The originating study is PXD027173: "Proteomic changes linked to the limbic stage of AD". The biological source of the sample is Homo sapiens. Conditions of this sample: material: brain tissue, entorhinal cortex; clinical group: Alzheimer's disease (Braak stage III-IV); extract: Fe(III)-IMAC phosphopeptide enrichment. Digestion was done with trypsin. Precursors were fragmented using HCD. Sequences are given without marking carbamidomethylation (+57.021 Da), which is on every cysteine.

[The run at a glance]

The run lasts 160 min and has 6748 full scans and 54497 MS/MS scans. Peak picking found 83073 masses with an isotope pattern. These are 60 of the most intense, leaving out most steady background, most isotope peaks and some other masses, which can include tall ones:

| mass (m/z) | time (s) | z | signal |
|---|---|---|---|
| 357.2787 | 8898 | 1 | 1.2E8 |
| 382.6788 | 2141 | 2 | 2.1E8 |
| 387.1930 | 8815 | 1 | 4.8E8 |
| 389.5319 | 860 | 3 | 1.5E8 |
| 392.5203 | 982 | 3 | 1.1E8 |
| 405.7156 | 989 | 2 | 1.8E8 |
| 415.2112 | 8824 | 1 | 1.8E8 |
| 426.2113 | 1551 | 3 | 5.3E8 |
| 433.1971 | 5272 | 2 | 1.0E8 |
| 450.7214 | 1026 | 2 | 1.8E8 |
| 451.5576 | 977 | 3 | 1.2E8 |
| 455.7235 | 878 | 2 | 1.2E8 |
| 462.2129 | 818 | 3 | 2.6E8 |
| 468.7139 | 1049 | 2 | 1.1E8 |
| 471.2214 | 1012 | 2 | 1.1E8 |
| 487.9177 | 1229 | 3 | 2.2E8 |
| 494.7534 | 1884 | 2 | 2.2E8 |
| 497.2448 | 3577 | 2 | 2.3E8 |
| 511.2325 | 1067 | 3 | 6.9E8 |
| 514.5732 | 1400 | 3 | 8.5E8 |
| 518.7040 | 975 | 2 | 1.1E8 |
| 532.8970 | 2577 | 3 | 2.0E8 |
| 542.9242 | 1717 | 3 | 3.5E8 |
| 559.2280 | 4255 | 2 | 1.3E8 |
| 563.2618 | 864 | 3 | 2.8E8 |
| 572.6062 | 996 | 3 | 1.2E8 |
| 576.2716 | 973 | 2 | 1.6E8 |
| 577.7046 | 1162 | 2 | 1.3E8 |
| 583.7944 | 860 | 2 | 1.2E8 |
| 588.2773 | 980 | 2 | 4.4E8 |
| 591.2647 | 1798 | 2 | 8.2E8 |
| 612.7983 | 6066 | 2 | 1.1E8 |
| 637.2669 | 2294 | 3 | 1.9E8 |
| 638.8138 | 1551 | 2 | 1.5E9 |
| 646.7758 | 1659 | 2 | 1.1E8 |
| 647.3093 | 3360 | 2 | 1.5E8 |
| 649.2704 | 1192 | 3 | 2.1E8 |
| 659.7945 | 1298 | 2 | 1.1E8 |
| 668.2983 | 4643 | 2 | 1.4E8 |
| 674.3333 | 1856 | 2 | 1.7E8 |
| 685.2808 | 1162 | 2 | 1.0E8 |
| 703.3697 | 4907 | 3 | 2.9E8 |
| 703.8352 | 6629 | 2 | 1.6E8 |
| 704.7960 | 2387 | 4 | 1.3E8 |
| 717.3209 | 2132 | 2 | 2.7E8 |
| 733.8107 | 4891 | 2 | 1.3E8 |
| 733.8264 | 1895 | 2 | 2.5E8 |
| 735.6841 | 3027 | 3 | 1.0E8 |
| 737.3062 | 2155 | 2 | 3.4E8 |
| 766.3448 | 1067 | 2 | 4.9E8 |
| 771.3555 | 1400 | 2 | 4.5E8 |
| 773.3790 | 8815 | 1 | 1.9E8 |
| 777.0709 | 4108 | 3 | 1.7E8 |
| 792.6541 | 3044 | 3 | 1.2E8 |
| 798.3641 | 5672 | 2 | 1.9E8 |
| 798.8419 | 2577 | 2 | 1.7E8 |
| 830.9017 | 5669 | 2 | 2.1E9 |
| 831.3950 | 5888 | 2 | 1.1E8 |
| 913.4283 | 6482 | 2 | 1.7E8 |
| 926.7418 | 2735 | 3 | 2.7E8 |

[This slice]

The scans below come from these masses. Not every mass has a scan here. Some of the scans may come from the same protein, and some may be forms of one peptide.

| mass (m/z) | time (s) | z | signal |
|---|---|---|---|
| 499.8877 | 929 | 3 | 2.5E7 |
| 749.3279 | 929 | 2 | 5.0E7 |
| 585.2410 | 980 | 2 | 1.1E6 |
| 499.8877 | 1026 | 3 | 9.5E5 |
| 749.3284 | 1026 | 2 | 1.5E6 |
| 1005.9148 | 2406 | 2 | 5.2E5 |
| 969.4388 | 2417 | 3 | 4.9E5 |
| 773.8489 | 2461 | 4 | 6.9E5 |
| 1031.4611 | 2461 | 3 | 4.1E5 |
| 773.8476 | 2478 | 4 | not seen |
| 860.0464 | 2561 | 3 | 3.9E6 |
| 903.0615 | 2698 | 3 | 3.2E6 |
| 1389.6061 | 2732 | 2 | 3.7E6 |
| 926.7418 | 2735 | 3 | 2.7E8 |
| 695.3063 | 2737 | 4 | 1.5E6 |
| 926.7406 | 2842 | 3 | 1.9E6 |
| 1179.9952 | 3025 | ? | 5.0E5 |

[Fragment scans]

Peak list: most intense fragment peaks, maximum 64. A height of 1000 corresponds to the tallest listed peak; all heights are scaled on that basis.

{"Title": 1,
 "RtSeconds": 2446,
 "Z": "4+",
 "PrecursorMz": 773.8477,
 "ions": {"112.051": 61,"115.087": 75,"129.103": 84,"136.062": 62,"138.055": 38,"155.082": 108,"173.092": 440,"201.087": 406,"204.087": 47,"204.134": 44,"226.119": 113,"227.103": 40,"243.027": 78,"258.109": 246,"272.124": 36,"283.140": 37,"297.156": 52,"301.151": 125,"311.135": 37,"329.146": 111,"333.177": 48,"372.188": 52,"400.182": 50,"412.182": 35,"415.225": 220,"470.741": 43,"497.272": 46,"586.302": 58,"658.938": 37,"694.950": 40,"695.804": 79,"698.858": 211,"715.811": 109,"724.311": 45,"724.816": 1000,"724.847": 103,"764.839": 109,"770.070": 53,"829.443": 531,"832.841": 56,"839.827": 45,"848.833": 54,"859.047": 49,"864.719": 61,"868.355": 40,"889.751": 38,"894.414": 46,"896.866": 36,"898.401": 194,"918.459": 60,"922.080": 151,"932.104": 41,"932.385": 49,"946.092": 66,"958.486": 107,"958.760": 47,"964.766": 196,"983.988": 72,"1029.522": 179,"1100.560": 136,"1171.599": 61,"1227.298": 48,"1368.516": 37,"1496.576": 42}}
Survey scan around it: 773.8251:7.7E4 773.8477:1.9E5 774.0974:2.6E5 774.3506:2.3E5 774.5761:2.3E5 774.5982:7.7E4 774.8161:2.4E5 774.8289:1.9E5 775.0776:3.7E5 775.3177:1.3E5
Putative peptide: AEGAATEEEGT(ph)PKESEPQAAAEPAEAKEGK [0.65] or AEGAAT(ph)EEEGTPKESEPQAAAEPAEAKEGK [0.20]
Interpreted peaks (first sequence): y2 at 204.134 | y3 at 333.177 | y8 at 829.443 | y8(2+) at 415.225 | y9 at 958.486 | y10 at 1029.522 | y11 at 1100.560 | y12 at 1171.599 | y12(2+) at 586.302 | y14(2+) at 698.858 | y19(2+) at 983.988 | y24(3+) at 864.719 | y25(3+) at 898.401 | y26(3+) at 922.080 | y28(3+) at 964.766 | b2 at 201.087 | b3 at 258.109 | b4 at 329.146 | b5 at 400.182 | b16(2+) at 848.833 | y1-18 at 129.103 | y9-18(2+) at 470.741 | b4-18 at 311.135 | b16-18(2+) at 839.827 | a2 at 173.092 | a4 at 301.151 | a5 at 372.188 | internal-PQ at 226.119 | internal-EP at 227.103 | internal-AAE at 272.124 | internal-PQA at 297.156 | internal-PAEAK at 497.272

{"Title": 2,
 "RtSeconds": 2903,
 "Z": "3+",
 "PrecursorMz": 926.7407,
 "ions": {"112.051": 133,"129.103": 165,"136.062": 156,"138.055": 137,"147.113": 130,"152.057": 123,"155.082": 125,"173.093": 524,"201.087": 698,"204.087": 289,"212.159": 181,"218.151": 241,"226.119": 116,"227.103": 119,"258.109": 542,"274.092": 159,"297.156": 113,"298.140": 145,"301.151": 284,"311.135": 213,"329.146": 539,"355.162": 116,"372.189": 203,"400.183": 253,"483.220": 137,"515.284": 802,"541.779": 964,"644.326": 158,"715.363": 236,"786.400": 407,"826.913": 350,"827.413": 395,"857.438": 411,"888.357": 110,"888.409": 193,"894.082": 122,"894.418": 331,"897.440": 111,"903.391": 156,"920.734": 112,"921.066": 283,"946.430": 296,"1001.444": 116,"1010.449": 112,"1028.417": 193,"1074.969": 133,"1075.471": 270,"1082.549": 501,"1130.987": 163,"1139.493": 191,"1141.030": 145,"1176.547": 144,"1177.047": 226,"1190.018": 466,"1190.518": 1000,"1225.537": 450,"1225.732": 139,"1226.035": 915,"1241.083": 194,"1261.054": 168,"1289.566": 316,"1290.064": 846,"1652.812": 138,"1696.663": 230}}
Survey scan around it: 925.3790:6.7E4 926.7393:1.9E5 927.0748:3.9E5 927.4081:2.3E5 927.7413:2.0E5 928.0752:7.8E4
Putative peptide: AEGAATEEEGT(ph)PKESEPQAAAEPAEAK [0.99]
Interpreted peaks: y1 at 147.113 | y2 at 218.151 | y5 at 515.284 | y6 at 644.326 | y7 at 715.363 | y8 at 786.400 | y9 at 857.438 | y11 at 1082.549 | y11(2+) at 541.779 | y16 at 1652.812 | y16(2+) at 826.913 | y19(2+) at 1010.449 | y20(2+) at 1074.969 | y21(2+) at 1139.493 | y22(2+) at 1190.018 | y23(2+) at 1225.537 | y24(2+) at 1261.054 | y25(2+) at 1289.566 | b2 at 201.087 | b3 at 258.109 | b4 at 329.146 | b5 at 400.183 | b9 at 888.357 | b16 at 1696.663 | y1-18 at 129.103 | y19-18(2+) at 1001.444 | y21-17(2+) at 1130.987 | y22-98(2+) at 1141.030 | y23-98(2+) at 1176.547 | b4-18 at 311.135 | b6-18 at 483.220 | b11-98 at 1028.417 | a2 at 173.093 | a4 at 301.151 | a5 at 372.189 | p-98(3+) at 894.082 | p-18(3+) at 920.734 | p-17(3+) at 921.066 | internal-PQ at 226.119 | internal-EP at 227.103 | internal-PQA at 297.156 | internal-AEP at 298.140 | internal-EPQ at 355.162 | y16(2+) iso1 at 827.413 | p-98(3+) iso1 at 894.418 | y20(2+) iso1 at 1075.471 | y23-98(2+) iso1 at 1177.047 | y22(2+) iso1 at 1190.518 | y23(2+) iso1 at 1226.035 | y25(2+) iso1 at 1290.064

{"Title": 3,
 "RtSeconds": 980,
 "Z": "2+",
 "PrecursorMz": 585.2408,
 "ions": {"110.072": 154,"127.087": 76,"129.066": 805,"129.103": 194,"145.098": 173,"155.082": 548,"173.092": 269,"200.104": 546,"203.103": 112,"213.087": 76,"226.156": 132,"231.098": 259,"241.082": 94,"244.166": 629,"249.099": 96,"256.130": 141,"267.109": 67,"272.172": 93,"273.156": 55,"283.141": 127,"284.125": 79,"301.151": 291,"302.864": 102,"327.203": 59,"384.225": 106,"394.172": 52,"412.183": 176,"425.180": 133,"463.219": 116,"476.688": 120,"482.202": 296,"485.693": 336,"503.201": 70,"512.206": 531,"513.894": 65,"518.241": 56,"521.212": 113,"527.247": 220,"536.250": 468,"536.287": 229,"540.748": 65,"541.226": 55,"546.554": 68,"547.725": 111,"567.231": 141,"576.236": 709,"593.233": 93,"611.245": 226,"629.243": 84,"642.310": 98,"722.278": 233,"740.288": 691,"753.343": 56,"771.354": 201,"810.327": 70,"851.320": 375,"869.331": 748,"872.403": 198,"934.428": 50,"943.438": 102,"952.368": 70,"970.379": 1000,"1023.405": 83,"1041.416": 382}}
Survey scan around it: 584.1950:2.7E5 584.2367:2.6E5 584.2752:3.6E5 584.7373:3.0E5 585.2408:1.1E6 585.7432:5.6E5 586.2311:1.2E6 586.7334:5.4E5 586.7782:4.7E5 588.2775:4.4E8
Putative peptide: GAATEEEGT(ph)PK [0.99]
Interpreted peaks: y2 at 244.166 | y3 at 425.180 | y4 at 482.202 | y5 at 611.245 | y6 at 740.288 | y7 at 869.331 | y8 at 970.379 | y8(2+) at 485.693 | y9 at 1041.416 | y9(2+) at 521.212 | b2 at 129.066 | b3 at 200.104 | b4 at 301.151 | y1-18 at 129.103 | y2-18 at 226.156 | y3-98 at 327.203 | y4-98 at 384.225 | y5-18 at 593.233 | y6-98 at 642.310 | y6-18 at 722.278 | y7-98 at 771.354 | y7-18 at 851.320 | y8-98 at 872.403 | y8-18 at 952.368 | y8-18(2+) at 476.688 | y9-98 at 943.438 | y9-18 at 1023.405 | y9-18(2+) at 512.206 | y10-18(2+) at 547.725 | b4-18 at 283.141 | b5-18 at 412.183 | b6-18 at 541.226 | a4 at 273.156 | p-98(2+) at 536.250 | p-18(2+) at 576.236 | internal-AT-28 at 145.098 | internal-AT-18 at 155.082 | internal-AT at 173.092 | internal-TE-28 at 203.103 | internal-TE-18 at 213.087 | internal-TE at 231.098

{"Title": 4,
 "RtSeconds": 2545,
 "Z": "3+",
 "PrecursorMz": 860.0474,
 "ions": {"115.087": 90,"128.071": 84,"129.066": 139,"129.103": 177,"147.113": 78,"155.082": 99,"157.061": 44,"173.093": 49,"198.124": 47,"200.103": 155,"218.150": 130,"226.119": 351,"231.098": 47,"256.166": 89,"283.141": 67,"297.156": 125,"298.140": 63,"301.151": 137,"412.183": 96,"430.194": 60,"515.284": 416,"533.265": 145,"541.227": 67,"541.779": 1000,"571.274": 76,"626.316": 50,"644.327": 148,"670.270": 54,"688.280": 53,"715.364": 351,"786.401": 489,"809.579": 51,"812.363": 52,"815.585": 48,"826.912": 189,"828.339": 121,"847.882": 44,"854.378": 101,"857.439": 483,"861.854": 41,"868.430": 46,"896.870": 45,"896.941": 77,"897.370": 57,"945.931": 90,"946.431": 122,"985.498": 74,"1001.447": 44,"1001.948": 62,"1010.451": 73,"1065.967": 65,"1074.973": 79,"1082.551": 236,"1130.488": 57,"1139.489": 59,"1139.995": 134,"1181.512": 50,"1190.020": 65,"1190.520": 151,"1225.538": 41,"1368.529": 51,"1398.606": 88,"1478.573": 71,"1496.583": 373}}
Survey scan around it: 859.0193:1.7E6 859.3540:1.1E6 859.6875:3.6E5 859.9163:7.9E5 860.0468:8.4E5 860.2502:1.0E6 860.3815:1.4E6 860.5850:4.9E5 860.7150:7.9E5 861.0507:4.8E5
Compared with scan 2, the neutral mass is about 200.08 Da lighter. Shared peaks include that scan's y11, y11(2+), y16(2+), y19(2+), y20(2+), y21(2+), y22(2+) and y23(2+). Shifted by that mass: scan 2's b4 to 129.066 (b2 here), b5 to 200.103 (b3 here), b9 to 688.280 (b7 here), b16 to 1496.583 (b14 here).
Putative peptide: GAATEEEGT(ph)PKESEPQAAAEPAEAK [0.99]
Interpreted peaks: y1 at 147.113 | y2 at 218.150 | y5 at 515.284 | y6 at 644.327 | y7 at 715.364 | y8 at 786.401 | y9 at 857.439 | y10 at 985.498 | y11 at 1082.551 | y11(2+) at 541.779 | y16(2+) at 826.912 | y18(2+) at 945.931 | y19(2+) at 1010.451 | y20(2+) at 1074.973 | y21(2+) at 1139.489 | y22(2+) at 1190.020 | y23(2+) at 1225.538 | b2 at 129.066 | b3 at 200.103 | b4 at 301.151 | b5 at 430.194 | b7 at 688.280 | b14 at 1496.583 | b17(2+) at 896.870 | y1-18 at 129.103 | y6-18 at 626.316 | y11-17(2+) at 533.265 | y17-98(2+) at 868.430 | y18-98(2+) at 896.941 | y19-18(2+) at 1001.447 | y19-17(2+) at 1001.948 | y20-18(2+) at 1065.967 | y21-18(2+) at 1130.488 | y22-17(2+) at 1181.512 | b4-18 at 283.141 | b5-18 at 412.183 | b6-18 at 541.227 | b7-18 at 670.270 | b9-98 at 828.339 | b14-98 at 1398.606 | b14-18 at 1478.573 | b16-98(2+) at 812.363 | b17-98(2+) at 847.882 | p-17(3+) at 854.378 | internal-AT-18 at 155.082 | internal-AT at 173.093 | internal-PQ-28 at 198.124 | internal-PQ at 226.119 | internal-TE at 231.098 | internal-PQA at 297.156 | internal-AEP at 298.140 | internal-PKESE at 571.274 | b17(2+) iso1 at 897.370 | y18(2+) iso1 at 946.431 | y21(2+) iso1 at 1139.995 | y22(2+) iso1 at 1190.520

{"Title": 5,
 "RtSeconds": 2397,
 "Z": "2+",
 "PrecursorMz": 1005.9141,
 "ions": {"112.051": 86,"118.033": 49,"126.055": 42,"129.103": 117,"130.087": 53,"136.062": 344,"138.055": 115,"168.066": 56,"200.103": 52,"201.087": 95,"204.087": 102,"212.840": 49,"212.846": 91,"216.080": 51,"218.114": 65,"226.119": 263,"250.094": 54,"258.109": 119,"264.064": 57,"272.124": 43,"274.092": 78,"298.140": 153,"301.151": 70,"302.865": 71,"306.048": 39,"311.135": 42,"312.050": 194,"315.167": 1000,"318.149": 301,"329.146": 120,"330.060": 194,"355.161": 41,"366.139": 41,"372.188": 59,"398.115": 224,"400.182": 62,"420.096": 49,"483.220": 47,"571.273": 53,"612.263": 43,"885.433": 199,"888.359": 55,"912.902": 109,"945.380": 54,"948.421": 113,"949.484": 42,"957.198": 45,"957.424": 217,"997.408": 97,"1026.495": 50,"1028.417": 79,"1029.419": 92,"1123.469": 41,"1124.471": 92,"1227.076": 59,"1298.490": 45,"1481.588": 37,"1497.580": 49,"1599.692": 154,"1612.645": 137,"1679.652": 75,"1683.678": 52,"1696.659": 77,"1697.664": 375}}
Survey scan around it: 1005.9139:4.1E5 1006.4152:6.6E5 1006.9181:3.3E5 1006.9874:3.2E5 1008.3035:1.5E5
Relative to scan 2, this peptide measures about 767.39 Da lighter. Shared peaks include scan 2's b2, b3, b4, b5, b9 and b16. Moved by the same mass: scan 2's y11 to 315.167 (y3 here), y16 to 885.433 (y8 here).
Putative peptide: AEGAATEEEGT(ph)PKESEPQA [0.98]
Interpreted peaks: y2 at 218.114 | y3 at 315.167 | y8 at 885.433 | y10 at 1123.469 | b2 at 201.087 | b3 at 258.109 | b4 at 329.146 | b5 at 400.182 | b9 at 888.359 | b10 at 945.380 | b16 at 1696.659 | y2-18 at 200.103 | y3-17 at 298.140 | b4-18 at 311.135 | b6-18 at 483.220 | b7-18 at 612.263 | b11-98 at 1028.417 | a4 at 301.151 | a5 at 372.188 | p-17(2+) at 997.408 | internal-EPQ at 355.161 | internal-PKESE at 571.273 | b11-98 iso1 at 1029.419

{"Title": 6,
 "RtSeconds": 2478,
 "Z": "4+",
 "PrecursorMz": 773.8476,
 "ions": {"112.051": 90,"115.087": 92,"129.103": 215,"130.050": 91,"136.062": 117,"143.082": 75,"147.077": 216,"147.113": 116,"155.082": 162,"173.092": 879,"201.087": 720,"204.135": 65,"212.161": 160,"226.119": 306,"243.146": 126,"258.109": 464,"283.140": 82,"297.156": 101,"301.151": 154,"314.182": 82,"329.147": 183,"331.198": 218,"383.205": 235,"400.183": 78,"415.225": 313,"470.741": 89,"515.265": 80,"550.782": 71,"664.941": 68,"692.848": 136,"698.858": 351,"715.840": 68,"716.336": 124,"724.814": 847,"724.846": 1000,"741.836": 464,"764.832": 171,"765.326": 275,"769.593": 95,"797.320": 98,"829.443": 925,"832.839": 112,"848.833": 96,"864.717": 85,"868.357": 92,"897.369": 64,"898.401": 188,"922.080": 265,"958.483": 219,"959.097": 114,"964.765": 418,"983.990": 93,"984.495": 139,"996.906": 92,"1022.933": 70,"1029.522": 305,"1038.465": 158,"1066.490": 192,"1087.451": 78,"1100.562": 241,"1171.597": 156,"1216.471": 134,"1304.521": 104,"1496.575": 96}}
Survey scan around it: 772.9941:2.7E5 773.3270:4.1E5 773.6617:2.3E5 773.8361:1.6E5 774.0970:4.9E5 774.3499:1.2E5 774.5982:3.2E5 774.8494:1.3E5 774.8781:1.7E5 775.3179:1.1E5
Compared with scan 2, this peptide measures about 314.16 Da heavier. Recurring here: scan 2's b2, b3, b4, b5 and y1. Shifted by that mass: that scan's y5 to 829.443 (y8 here), y6 to 958.483 (y9 here), y7 to 1029.522 (y10 here), y8 to 1100.562 (y11 here), y9 to 1171.597 (y12 here).
Putative peptide: AEGAATEEEGT(ph)PKESEPQAAAEPAEAKEGK [0.75] or AEGAAT(ph)EEEGTPKESEPQAAAEPAEAKEGK [0.20]
Interpreted peaks (first sequence): y1 at 147.113 | y2 at 204.135 | y8 at 829.443 | y8(2+) at 415.225 | y9 at 958.483 | y10 at 1029.522 | y10(2+) at 515.265 | y11 at 1100.562 | y11(2+) at 550.782 | y12 at 1171.597 | y14(2+) at 698.858 | y19(2+) at 983.990 | y24(3+) at 864.717 | y25(3+) at 898.401 | y26(3+) at 922.080 | y28(3+) at 964.765 | b2 at 201.087 | b3 at 258.109 | b4 at 329.147 | b5 at 400.183 | b16(2+) at 848.833 | b17(2+) at 897.369 | b19(2+) at 996.906 | y1-18 at 129.103 | y9-18(2+) at 470.741 | a2 at 173.092 | a4 at 301.151 | p-17(4+) at 769.593 | internal-AA-28 at 115.087 | internal-AA at 143.082 | internal-PQ at 226.119 | internal-PQA at 297.156 | y19(2+) iso1 at 984.495

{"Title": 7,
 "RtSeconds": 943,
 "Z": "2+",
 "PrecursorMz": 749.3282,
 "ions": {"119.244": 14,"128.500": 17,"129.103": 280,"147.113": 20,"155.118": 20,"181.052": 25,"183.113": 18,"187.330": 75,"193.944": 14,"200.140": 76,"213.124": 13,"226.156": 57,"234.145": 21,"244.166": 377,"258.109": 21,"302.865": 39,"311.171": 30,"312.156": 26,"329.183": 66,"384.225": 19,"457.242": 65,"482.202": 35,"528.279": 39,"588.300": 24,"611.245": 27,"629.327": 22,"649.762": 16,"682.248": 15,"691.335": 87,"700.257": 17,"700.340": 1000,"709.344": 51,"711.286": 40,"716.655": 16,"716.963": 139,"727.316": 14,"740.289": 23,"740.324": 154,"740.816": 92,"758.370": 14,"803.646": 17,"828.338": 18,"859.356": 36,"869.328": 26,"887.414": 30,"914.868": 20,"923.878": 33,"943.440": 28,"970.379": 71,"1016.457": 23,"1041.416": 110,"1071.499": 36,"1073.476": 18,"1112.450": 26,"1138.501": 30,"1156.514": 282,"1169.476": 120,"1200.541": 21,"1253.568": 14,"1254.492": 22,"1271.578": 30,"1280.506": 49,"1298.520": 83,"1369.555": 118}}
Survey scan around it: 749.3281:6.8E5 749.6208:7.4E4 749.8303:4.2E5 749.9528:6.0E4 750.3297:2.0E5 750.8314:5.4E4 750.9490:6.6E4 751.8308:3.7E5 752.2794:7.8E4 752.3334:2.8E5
Relative to scan 3, the neutral mass is about 328.17 Da heavier. Shared peaks include scan 3's y2, y4, y5, y6, y7, y8 and y9. Moved by the same mass: scan 3's b2 to 457.242 (b5 here), b3 to 528.279 (b6 here), b4 to 629.327 (b7 here).
Putative peptide: KAEGAATEEEGT(ph)PK [0.99]
Interpreted peaks: y1 at 147.113 | y2 at 244.166 | y4 at 482.202 | y5 at 611.245 | y6 at 740.289 | y7 at 869.328 | y8 at 970.379 | y9 at 1041.416 | y10 at 1112.450 | y11 at 1169.476 | y12 at 1298.520 | y12(2+) at 649.762 | y13 at 1369.555 | b2 at 200.140 | b3 at 329.183 | b5 at 457.242 | b6 at 528.279 | b7 at 629.327 | b8 at 758.370 | b9 at 887.414 | b10 at 1016.457 | b11 at 1073.476 | b12 at 1254.492 | y1-18 at 129.103 | y2-18 at 226.156 | y4-98 at 384.225 | y9-98 at 943.440 | y11-98 at 1071.499 | y12-98 at 1200.541 | y12-18 at 1280.506 | y13-98 at 1271.578 | b2-17 at 183.113 | b3-18 at 311.171 | b3-17 at 312.156 | b12-98 at 1156.514 | b13-98 at 1253.568 | p-98(2+) at 700.340 | p-18(2+) at 740.324 | p-17(2+) at 740.816 | internal-AEG at 258.109

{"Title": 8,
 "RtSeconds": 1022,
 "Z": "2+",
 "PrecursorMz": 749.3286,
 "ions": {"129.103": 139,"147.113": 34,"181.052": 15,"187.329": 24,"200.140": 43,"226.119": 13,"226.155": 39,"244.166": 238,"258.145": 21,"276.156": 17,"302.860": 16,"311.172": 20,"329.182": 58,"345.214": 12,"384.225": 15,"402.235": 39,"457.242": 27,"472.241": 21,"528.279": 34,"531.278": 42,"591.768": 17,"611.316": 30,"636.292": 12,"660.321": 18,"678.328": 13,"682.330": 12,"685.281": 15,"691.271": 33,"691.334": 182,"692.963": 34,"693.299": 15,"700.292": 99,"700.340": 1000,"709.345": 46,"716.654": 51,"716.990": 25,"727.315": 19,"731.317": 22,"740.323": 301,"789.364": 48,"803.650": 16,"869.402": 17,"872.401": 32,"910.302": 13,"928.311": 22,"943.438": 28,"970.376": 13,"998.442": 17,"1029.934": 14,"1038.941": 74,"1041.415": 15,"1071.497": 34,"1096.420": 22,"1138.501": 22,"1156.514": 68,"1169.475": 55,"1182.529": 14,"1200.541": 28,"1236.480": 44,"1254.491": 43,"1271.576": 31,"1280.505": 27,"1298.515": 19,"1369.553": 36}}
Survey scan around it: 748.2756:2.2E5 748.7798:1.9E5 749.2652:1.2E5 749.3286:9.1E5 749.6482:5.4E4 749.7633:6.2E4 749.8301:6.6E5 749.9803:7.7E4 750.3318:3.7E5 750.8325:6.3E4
The same precursor as scan 7. A modification may sit on another residue here, which would move the fragments between the two sites. Recurring here: scan 7's b12, y1, y2, y8, y9, y11, y12 and y13.
Putative peptide: KAEGAAT(ph)EEEGTPK [0.99]
Interpreted peaks: y1 at 147.113 | y2 at 244.166 | y3 at 345.214 | y4 at 402.235 | y5 at 531.278 | y6 at 660.321 | y7 at 789.364 | y8 at 970.376 | y9 at 1041.415 | y11 at 1169.475 | y12 at 1298.515 | y13 at 1369.553 | y13(2+) at 685.281 | b2 at 200.140 | b3 at 329.182 | b5 at 457.242 | b6 at 528.279 | b10 at 1096.420 | b12 at 1254.491 | y1-18 at 129.103 | y2-18 at 226.155 | y4-18 at 384.225 | y8-98 at 872.401 | y9-98 at 943.438 | y11-98 at 1071.497 | y12-98 at 1200.541 | y12-18 at 1280.505 | y13-98 at 1271.576 | y13-98(2+) at 636.292 | b3-18 at 311.172 | b7-98 at 611.316 | b9-98 at 869.402 | b10-98 at 998.442 | b12-98 at 1156.514 | b12-18 at 1236.480 | p-98(2+) at 700.340 | p-18(2+) at 740.323

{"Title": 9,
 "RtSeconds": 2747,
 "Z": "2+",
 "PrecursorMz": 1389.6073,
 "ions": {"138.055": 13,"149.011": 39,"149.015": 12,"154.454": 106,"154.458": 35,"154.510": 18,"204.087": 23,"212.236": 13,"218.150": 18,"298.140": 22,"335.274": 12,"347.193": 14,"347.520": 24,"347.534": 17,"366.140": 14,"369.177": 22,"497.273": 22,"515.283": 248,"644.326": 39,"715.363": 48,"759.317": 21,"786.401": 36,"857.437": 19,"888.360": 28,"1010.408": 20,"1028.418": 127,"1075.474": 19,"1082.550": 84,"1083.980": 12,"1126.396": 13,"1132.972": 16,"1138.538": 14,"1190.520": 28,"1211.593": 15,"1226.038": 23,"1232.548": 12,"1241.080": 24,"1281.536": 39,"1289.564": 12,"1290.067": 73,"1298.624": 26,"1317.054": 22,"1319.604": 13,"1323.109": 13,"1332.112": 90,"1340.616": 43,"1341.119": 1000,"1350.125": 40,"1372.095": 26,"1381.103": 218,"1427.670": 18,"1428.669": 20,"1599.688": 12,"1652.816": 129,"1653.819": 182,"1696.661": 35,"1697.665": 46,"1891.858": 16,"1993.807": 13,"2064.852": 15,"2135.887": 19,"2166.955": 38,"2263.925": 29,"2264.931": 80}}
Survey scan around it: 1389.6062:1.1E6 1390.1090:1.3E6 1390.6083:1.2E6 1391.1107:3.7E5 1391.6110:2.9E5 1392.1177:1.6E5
Same neutral mass as scan 2, at another charge, but 3 min earlier. Recurring here: that scan's y5, y6, y7, y8, y9, y11, y16 and y25(2+).
Putative peptide: AEGAATEEEGT(ph)PKESEPQAAAEPAEAK [0.99]
Interpreted peaks: y2 at 218.150 | y3 at 347.193 | y5 at 515.283 | y6 at 644.326 | y7 at 715.363 | y8 at 786.401 | y9 at 857.437 | y11 at 1082.550 | y12 at 1211.593 | y13 at 1298.624 | y14 at 1427.670 | y16 at 1652.816 | y25(2+) at 1289.564 | b8 at 759.317 | b9 at 888.360 | b11 at 1126.396 | b16 at 1696.661 | b22 at 2263.925 | y5-18 at 497.273 | b11-98 at 1028.418 | p-98(2+) at 1340.616 | p-17(2+) at 1381.103 | internal-AEP at 298.140 | internal-AAEP at 369.177 | y14 iso1 at 1428.669 | y16 iso1 at 1653.819 | b16 iso1 at 1697.665

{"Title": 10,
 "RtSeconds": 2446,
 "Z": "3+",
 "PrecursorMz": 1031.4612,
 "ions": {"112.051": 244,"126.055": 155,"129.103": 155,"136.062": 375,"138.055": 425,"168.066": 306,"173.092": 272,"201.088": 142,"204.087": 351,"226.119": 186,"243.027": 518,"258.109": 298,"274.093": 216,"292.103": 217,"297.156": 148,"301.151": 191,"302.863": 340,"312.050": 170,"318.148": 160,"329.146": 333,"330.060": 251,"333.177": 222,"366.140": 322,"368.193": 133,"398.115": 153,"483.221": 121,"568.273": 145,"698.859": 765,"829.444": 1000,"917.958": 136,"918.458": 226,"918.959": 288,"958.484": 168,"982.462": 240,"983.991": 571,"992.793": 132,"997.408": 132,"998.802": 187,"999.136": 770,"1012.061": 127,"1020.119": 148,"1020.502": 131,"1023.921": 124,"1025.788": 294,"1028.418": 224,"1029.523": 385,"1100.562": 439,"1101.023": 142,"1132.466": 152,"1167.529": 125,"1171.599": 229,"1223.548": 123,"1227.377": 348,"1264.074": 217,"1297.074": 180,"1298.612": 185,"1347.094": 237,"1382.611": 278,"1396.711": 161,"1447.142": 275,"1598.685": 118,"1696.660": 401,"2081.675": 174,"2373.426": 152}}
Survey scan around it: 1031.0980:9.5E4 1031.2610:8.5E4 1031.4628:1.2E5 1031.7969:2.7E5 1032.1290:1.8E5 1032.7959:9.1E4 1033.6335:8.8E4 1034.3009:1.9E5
Compared with scan 2, the neutral mass is about 314.16 Da heavier. Recurring here: scan 2's b2, b3, b4 and b16. Moved by the same mass: scan 2's y5 to 829.444 (y8 here), y6 to 958.484 (y9 here), y7 to 1029.523 (y10 here), y8 to 1100.562 (y11 here), y9 to 1171.599 (y12 here).
Putative peptide: AEGAATEEEGT(ph)PKESEPQAAAEPAEAKEGK [0.80] or AEGAAT(ph)EEEGTPKESEPQAAAEPAEAKEGK [0.05]
Interpreted peaks (first sequence): y3 at 333.177 | y8 at 829.444 | y9 at 958.484 | y10 at 1029.523 | y11 at 1100.562 | y12 at 1171.599 | y14 at 1396.711 | y14(2+) at 698.859 | y19(2+) at 983.991 | y22(2+) at 1167.529 | y25(2+) at 1347.094 | y26(2+) at 1382.611 | b2 at 201.088 | b3 at 258.109 | b4 at 329.146 | b16 at 1696.660 | b22(2+) at 1132.466 | y1-18 at 129.103 | y23-17(2+) at 1223.548 | b6-18 at 483.221 | b11-98 at 1028.418 | b16-98 at 1598.685 | b20-17(2+) at 1023.921 | a2 at 173.092 | a4 at 301.151 | p-98(3+) at 998.802 | p-17(3+) at 1025.788 | internal-PQ at 226.119 | internal-PQA at 297.156 | internal-PQAA at 368.193 | internal-PQAAAE at 568.273

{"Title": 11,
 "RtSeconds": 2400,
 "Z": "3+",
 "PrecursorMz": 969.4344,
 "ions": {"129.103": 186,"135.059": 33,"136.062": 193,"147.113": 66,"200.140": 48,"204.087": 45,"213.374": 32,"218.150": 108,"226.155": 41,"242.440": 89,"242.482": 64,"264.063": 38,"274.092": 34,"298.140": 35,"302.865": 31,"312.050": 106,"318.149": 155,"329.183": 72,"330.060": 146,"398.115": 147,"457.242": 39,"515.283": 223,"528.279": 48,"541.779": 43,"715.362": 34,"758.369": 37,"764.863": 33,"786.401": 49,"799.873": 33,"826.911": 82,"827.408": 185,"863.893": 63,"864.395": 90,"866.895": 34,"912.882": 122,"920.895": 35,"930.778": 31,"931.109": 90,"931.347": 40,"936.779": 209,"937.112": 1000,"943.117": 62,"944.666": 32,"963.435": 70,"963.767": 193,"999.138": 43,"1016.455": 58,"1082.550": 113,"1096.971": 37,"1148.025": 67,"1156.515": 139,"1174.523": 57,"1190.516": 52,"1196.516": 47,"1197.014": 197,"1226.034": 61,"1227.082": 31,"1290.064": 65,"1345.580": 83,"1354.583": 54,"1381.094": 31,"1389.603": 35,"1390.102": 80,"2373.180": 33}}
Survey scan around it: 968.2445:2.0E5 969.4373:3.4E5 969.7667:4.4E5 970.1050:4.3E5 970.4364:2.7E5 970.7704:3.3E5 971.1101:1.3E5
Relative to scan 2, the neutral mass is about 128.08 Da heavier. Shared peaks include scan 2's y1, y2, y5, y7, y8, y11 and y11(2+). Shifted by that mass: that scan's b9 to 1016.455 (b10 here).
Putative peptide: KAEGAATEEEGTPKES(ph)EPQAAAEPAEAK [0.95]
Interpreted peaks: y1 at 147.113 | y2 at 218.150 | y5 at 515.283 | y7 at 715.362 | y8 at 786.401 | y11 at 1082.550 | y11(2+) at 541.779 | y16(2+) at 866.895 | y27(2+) at 1389.603 | b2 at 200.140 | b3 at 329.183 | b5 at 457.242 | b6 at 528.279 | b8 at 758.369 | b10 at 1016.455 | b12 at 1174.523 | b15(2+) at 764.863 | b17(2+) at 912.882 | b23(2+) at 1196.516 | y1-18 at 129.103 | y26-17(2+) at 1345.580 | y27-17(2+) at 1381.094 | b12-18 at 1156.515 | b17-98(2+) at 863.893 | p-98(3+) at 936.779 | p-18(3+) at 963.435 | p-17(3+) at 963.767 | internal-AEP at 298.140 | b17-98(2+) iso1 at 864.395 | y27(2+) iso1 at 1390.102

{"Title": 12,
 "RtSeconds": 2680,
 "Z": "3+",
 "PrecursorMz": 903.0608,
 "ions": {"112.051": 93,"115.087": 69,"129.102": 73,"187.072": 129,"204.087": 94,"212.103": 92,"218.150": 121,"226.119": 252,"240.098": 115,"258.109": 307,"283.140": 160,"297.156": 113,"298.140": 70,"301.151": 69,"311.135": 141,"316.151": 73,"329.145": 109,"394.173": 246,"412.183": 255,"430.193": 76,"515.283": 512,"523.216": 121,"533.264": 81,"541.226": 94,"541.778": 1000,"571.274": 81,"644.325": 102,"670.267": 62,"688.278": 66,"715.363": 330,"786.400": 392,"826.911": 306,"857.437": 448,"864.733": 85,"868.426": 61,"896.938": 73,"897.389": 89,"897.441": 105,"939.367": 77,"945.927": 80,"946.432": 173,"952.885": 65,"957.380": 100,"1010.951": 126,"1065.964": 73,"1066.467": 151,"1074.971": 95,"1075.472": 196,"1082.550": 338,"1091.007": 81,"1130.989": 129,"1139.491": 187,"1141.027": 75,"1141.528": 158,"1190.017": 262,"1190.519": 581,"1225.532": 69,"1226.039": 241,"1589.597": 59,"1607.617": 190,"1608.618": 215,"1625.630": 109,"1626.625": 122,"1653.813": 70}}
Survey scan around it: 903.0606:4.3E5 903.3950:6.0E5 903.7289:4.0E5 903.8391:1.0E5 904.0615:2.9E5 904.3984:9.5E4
Compared with scan 9, this peptide measures about 71.04 Da lighter. The peaks in common include scan 9's y2, y5, y6, y7, y8, y9 and y11. Shifted by that mass: that scan's b8 to 688.278 (b7 here), b16 to 1625.630 (b15 here).
Putative peptide: EGAATEEEGT(ph)PKESEPQAAAEPAEAK [0.98]
Interpreted peaks: y2 at 218.150 | y5 at 515.283 | y6 at 644.325 | y7 at 715.363 | y8 at 786.400 | y9 at 857.437 | y11 at 1082.550 | y11(2+) at 541.778 | y16(2+) at 826.911 | y18(2+) at 945.927 | y20(2+) at 1074.971 | y21(2+) at 1139.491 | y22(2+) at 1190.017 | y23(2+) at 1225.532 | b2 at 187.072 | b3 at 258.109 | b4 at 329.145 | b5 at 430.193 | b7 at 688.278 | b15 at 1625.630 | y1-18 at 129.102 | y11-17(2+) at 533.264 | y17-98(2+) at 868.426 | y18-98(2+) at 896.938 | y20-18(2+) at 1065.964 | y20-17(2+) at 1066.467 | y21-17(2+) at 1130.989 | y22-98(2+) at 1141.027 | b3-18 at 240.098 | b4-18 at 311.135 | b5-18 at 412.183 | b6-18 at 541.226 | b7-18 at 670.267 | b10-98 at 957.380 | b15-18 at 1607.617 | b18-17(2+) at 952.885 | a4 at 301.151 | p-17(3+) at 897.389 | internal-PQ at 226.119 | internal-PQA at 297.156 | internal-AEP at 298.140 | internal-PKESE at 571.274 | y18-98(2+) iso1 at 897.441 | y18(2+) iso1 at 946.432 | y20(2+) iso1 at 1075.472 | y22-98(2+) iso1 at 1141.528 | y22(2+) iso1 at 1190.519 | b15-18 iso1 at 1608.618 | b15 iso1 at 1626.625

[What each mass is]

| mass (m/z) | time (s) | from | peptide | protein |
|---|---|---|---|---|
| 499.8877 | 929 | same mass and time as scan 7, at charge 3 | KAEGAATEEEGT(ph)PK | BASP1 |
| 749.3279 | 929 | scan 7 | KAEGAATEEEGT(ph)PK | BASP1 |
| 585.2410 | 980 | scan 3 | GAATEEEGT(ph)PK | BASP1 |
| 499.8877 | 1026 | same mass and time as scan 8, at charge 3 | KAEGAAT(ph)EEEGTPK | BASP1 |
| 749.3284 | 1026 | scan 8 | KAEGAAT(ph)EEEGTPK | BASP1 |
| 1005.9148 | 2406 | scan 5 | AEGAATEEEGT(ph)PKESEPQA | BASP1 |
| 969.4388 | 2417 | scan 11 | KAEGAATEEEGTPKES(ph)EPQAAAEPAEAK | BASP1 |
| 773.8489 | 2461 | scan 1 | AEGAATEEEGT(ph)PKESEPQAAAEPAEAKEGK (site uncertain) | BASP1 |
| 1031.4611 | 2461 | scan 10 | AEGAATEEEGT(ph)PKESEPQAAAEPAEAKEGK (site uncertain) | BASP1 |
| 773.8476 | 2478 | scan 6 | AEGAATEEEGT(ph)PKESEPQAAAEPAEAKEGK (site uncertain) | BASP1 |
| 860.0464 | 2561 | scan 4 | GAATEEEGT(ph)PKESEPQAAAEPAEAK | BASP1 |
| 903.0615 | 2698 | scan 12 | EGAATEEEGT(ph)PKESEPQAAAEPAEAK | BASP1 |
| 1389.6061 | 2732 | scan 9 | AEGAATEEEGT(ph)PKESEPQAAAEPAEAK | BASP1 |
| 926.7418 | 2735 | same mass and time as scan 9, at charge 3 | AEGAATEEEGT(ph)PKESEPQAAAEPAEAK | BASP1 |
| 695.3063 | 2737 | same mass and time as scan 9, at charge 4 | AEGAATEEEGT(ph)PKESEPQAAAEPAEAK | BASP1 |
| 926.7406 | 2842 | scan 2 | AEGAATEEEGT(ph)PKESEPQAAAEPAEAK | BASP1 |
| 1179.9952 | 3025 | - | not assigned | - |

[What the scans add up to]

- Scans 1, 2, 3, 4, 5, 6, 7, 8, 9, 10, 11 and 12: 8 peptides of Brain acid soluble protein 1 (BASP1, P80723). These scans cover residues 25-55 of its 227 residues.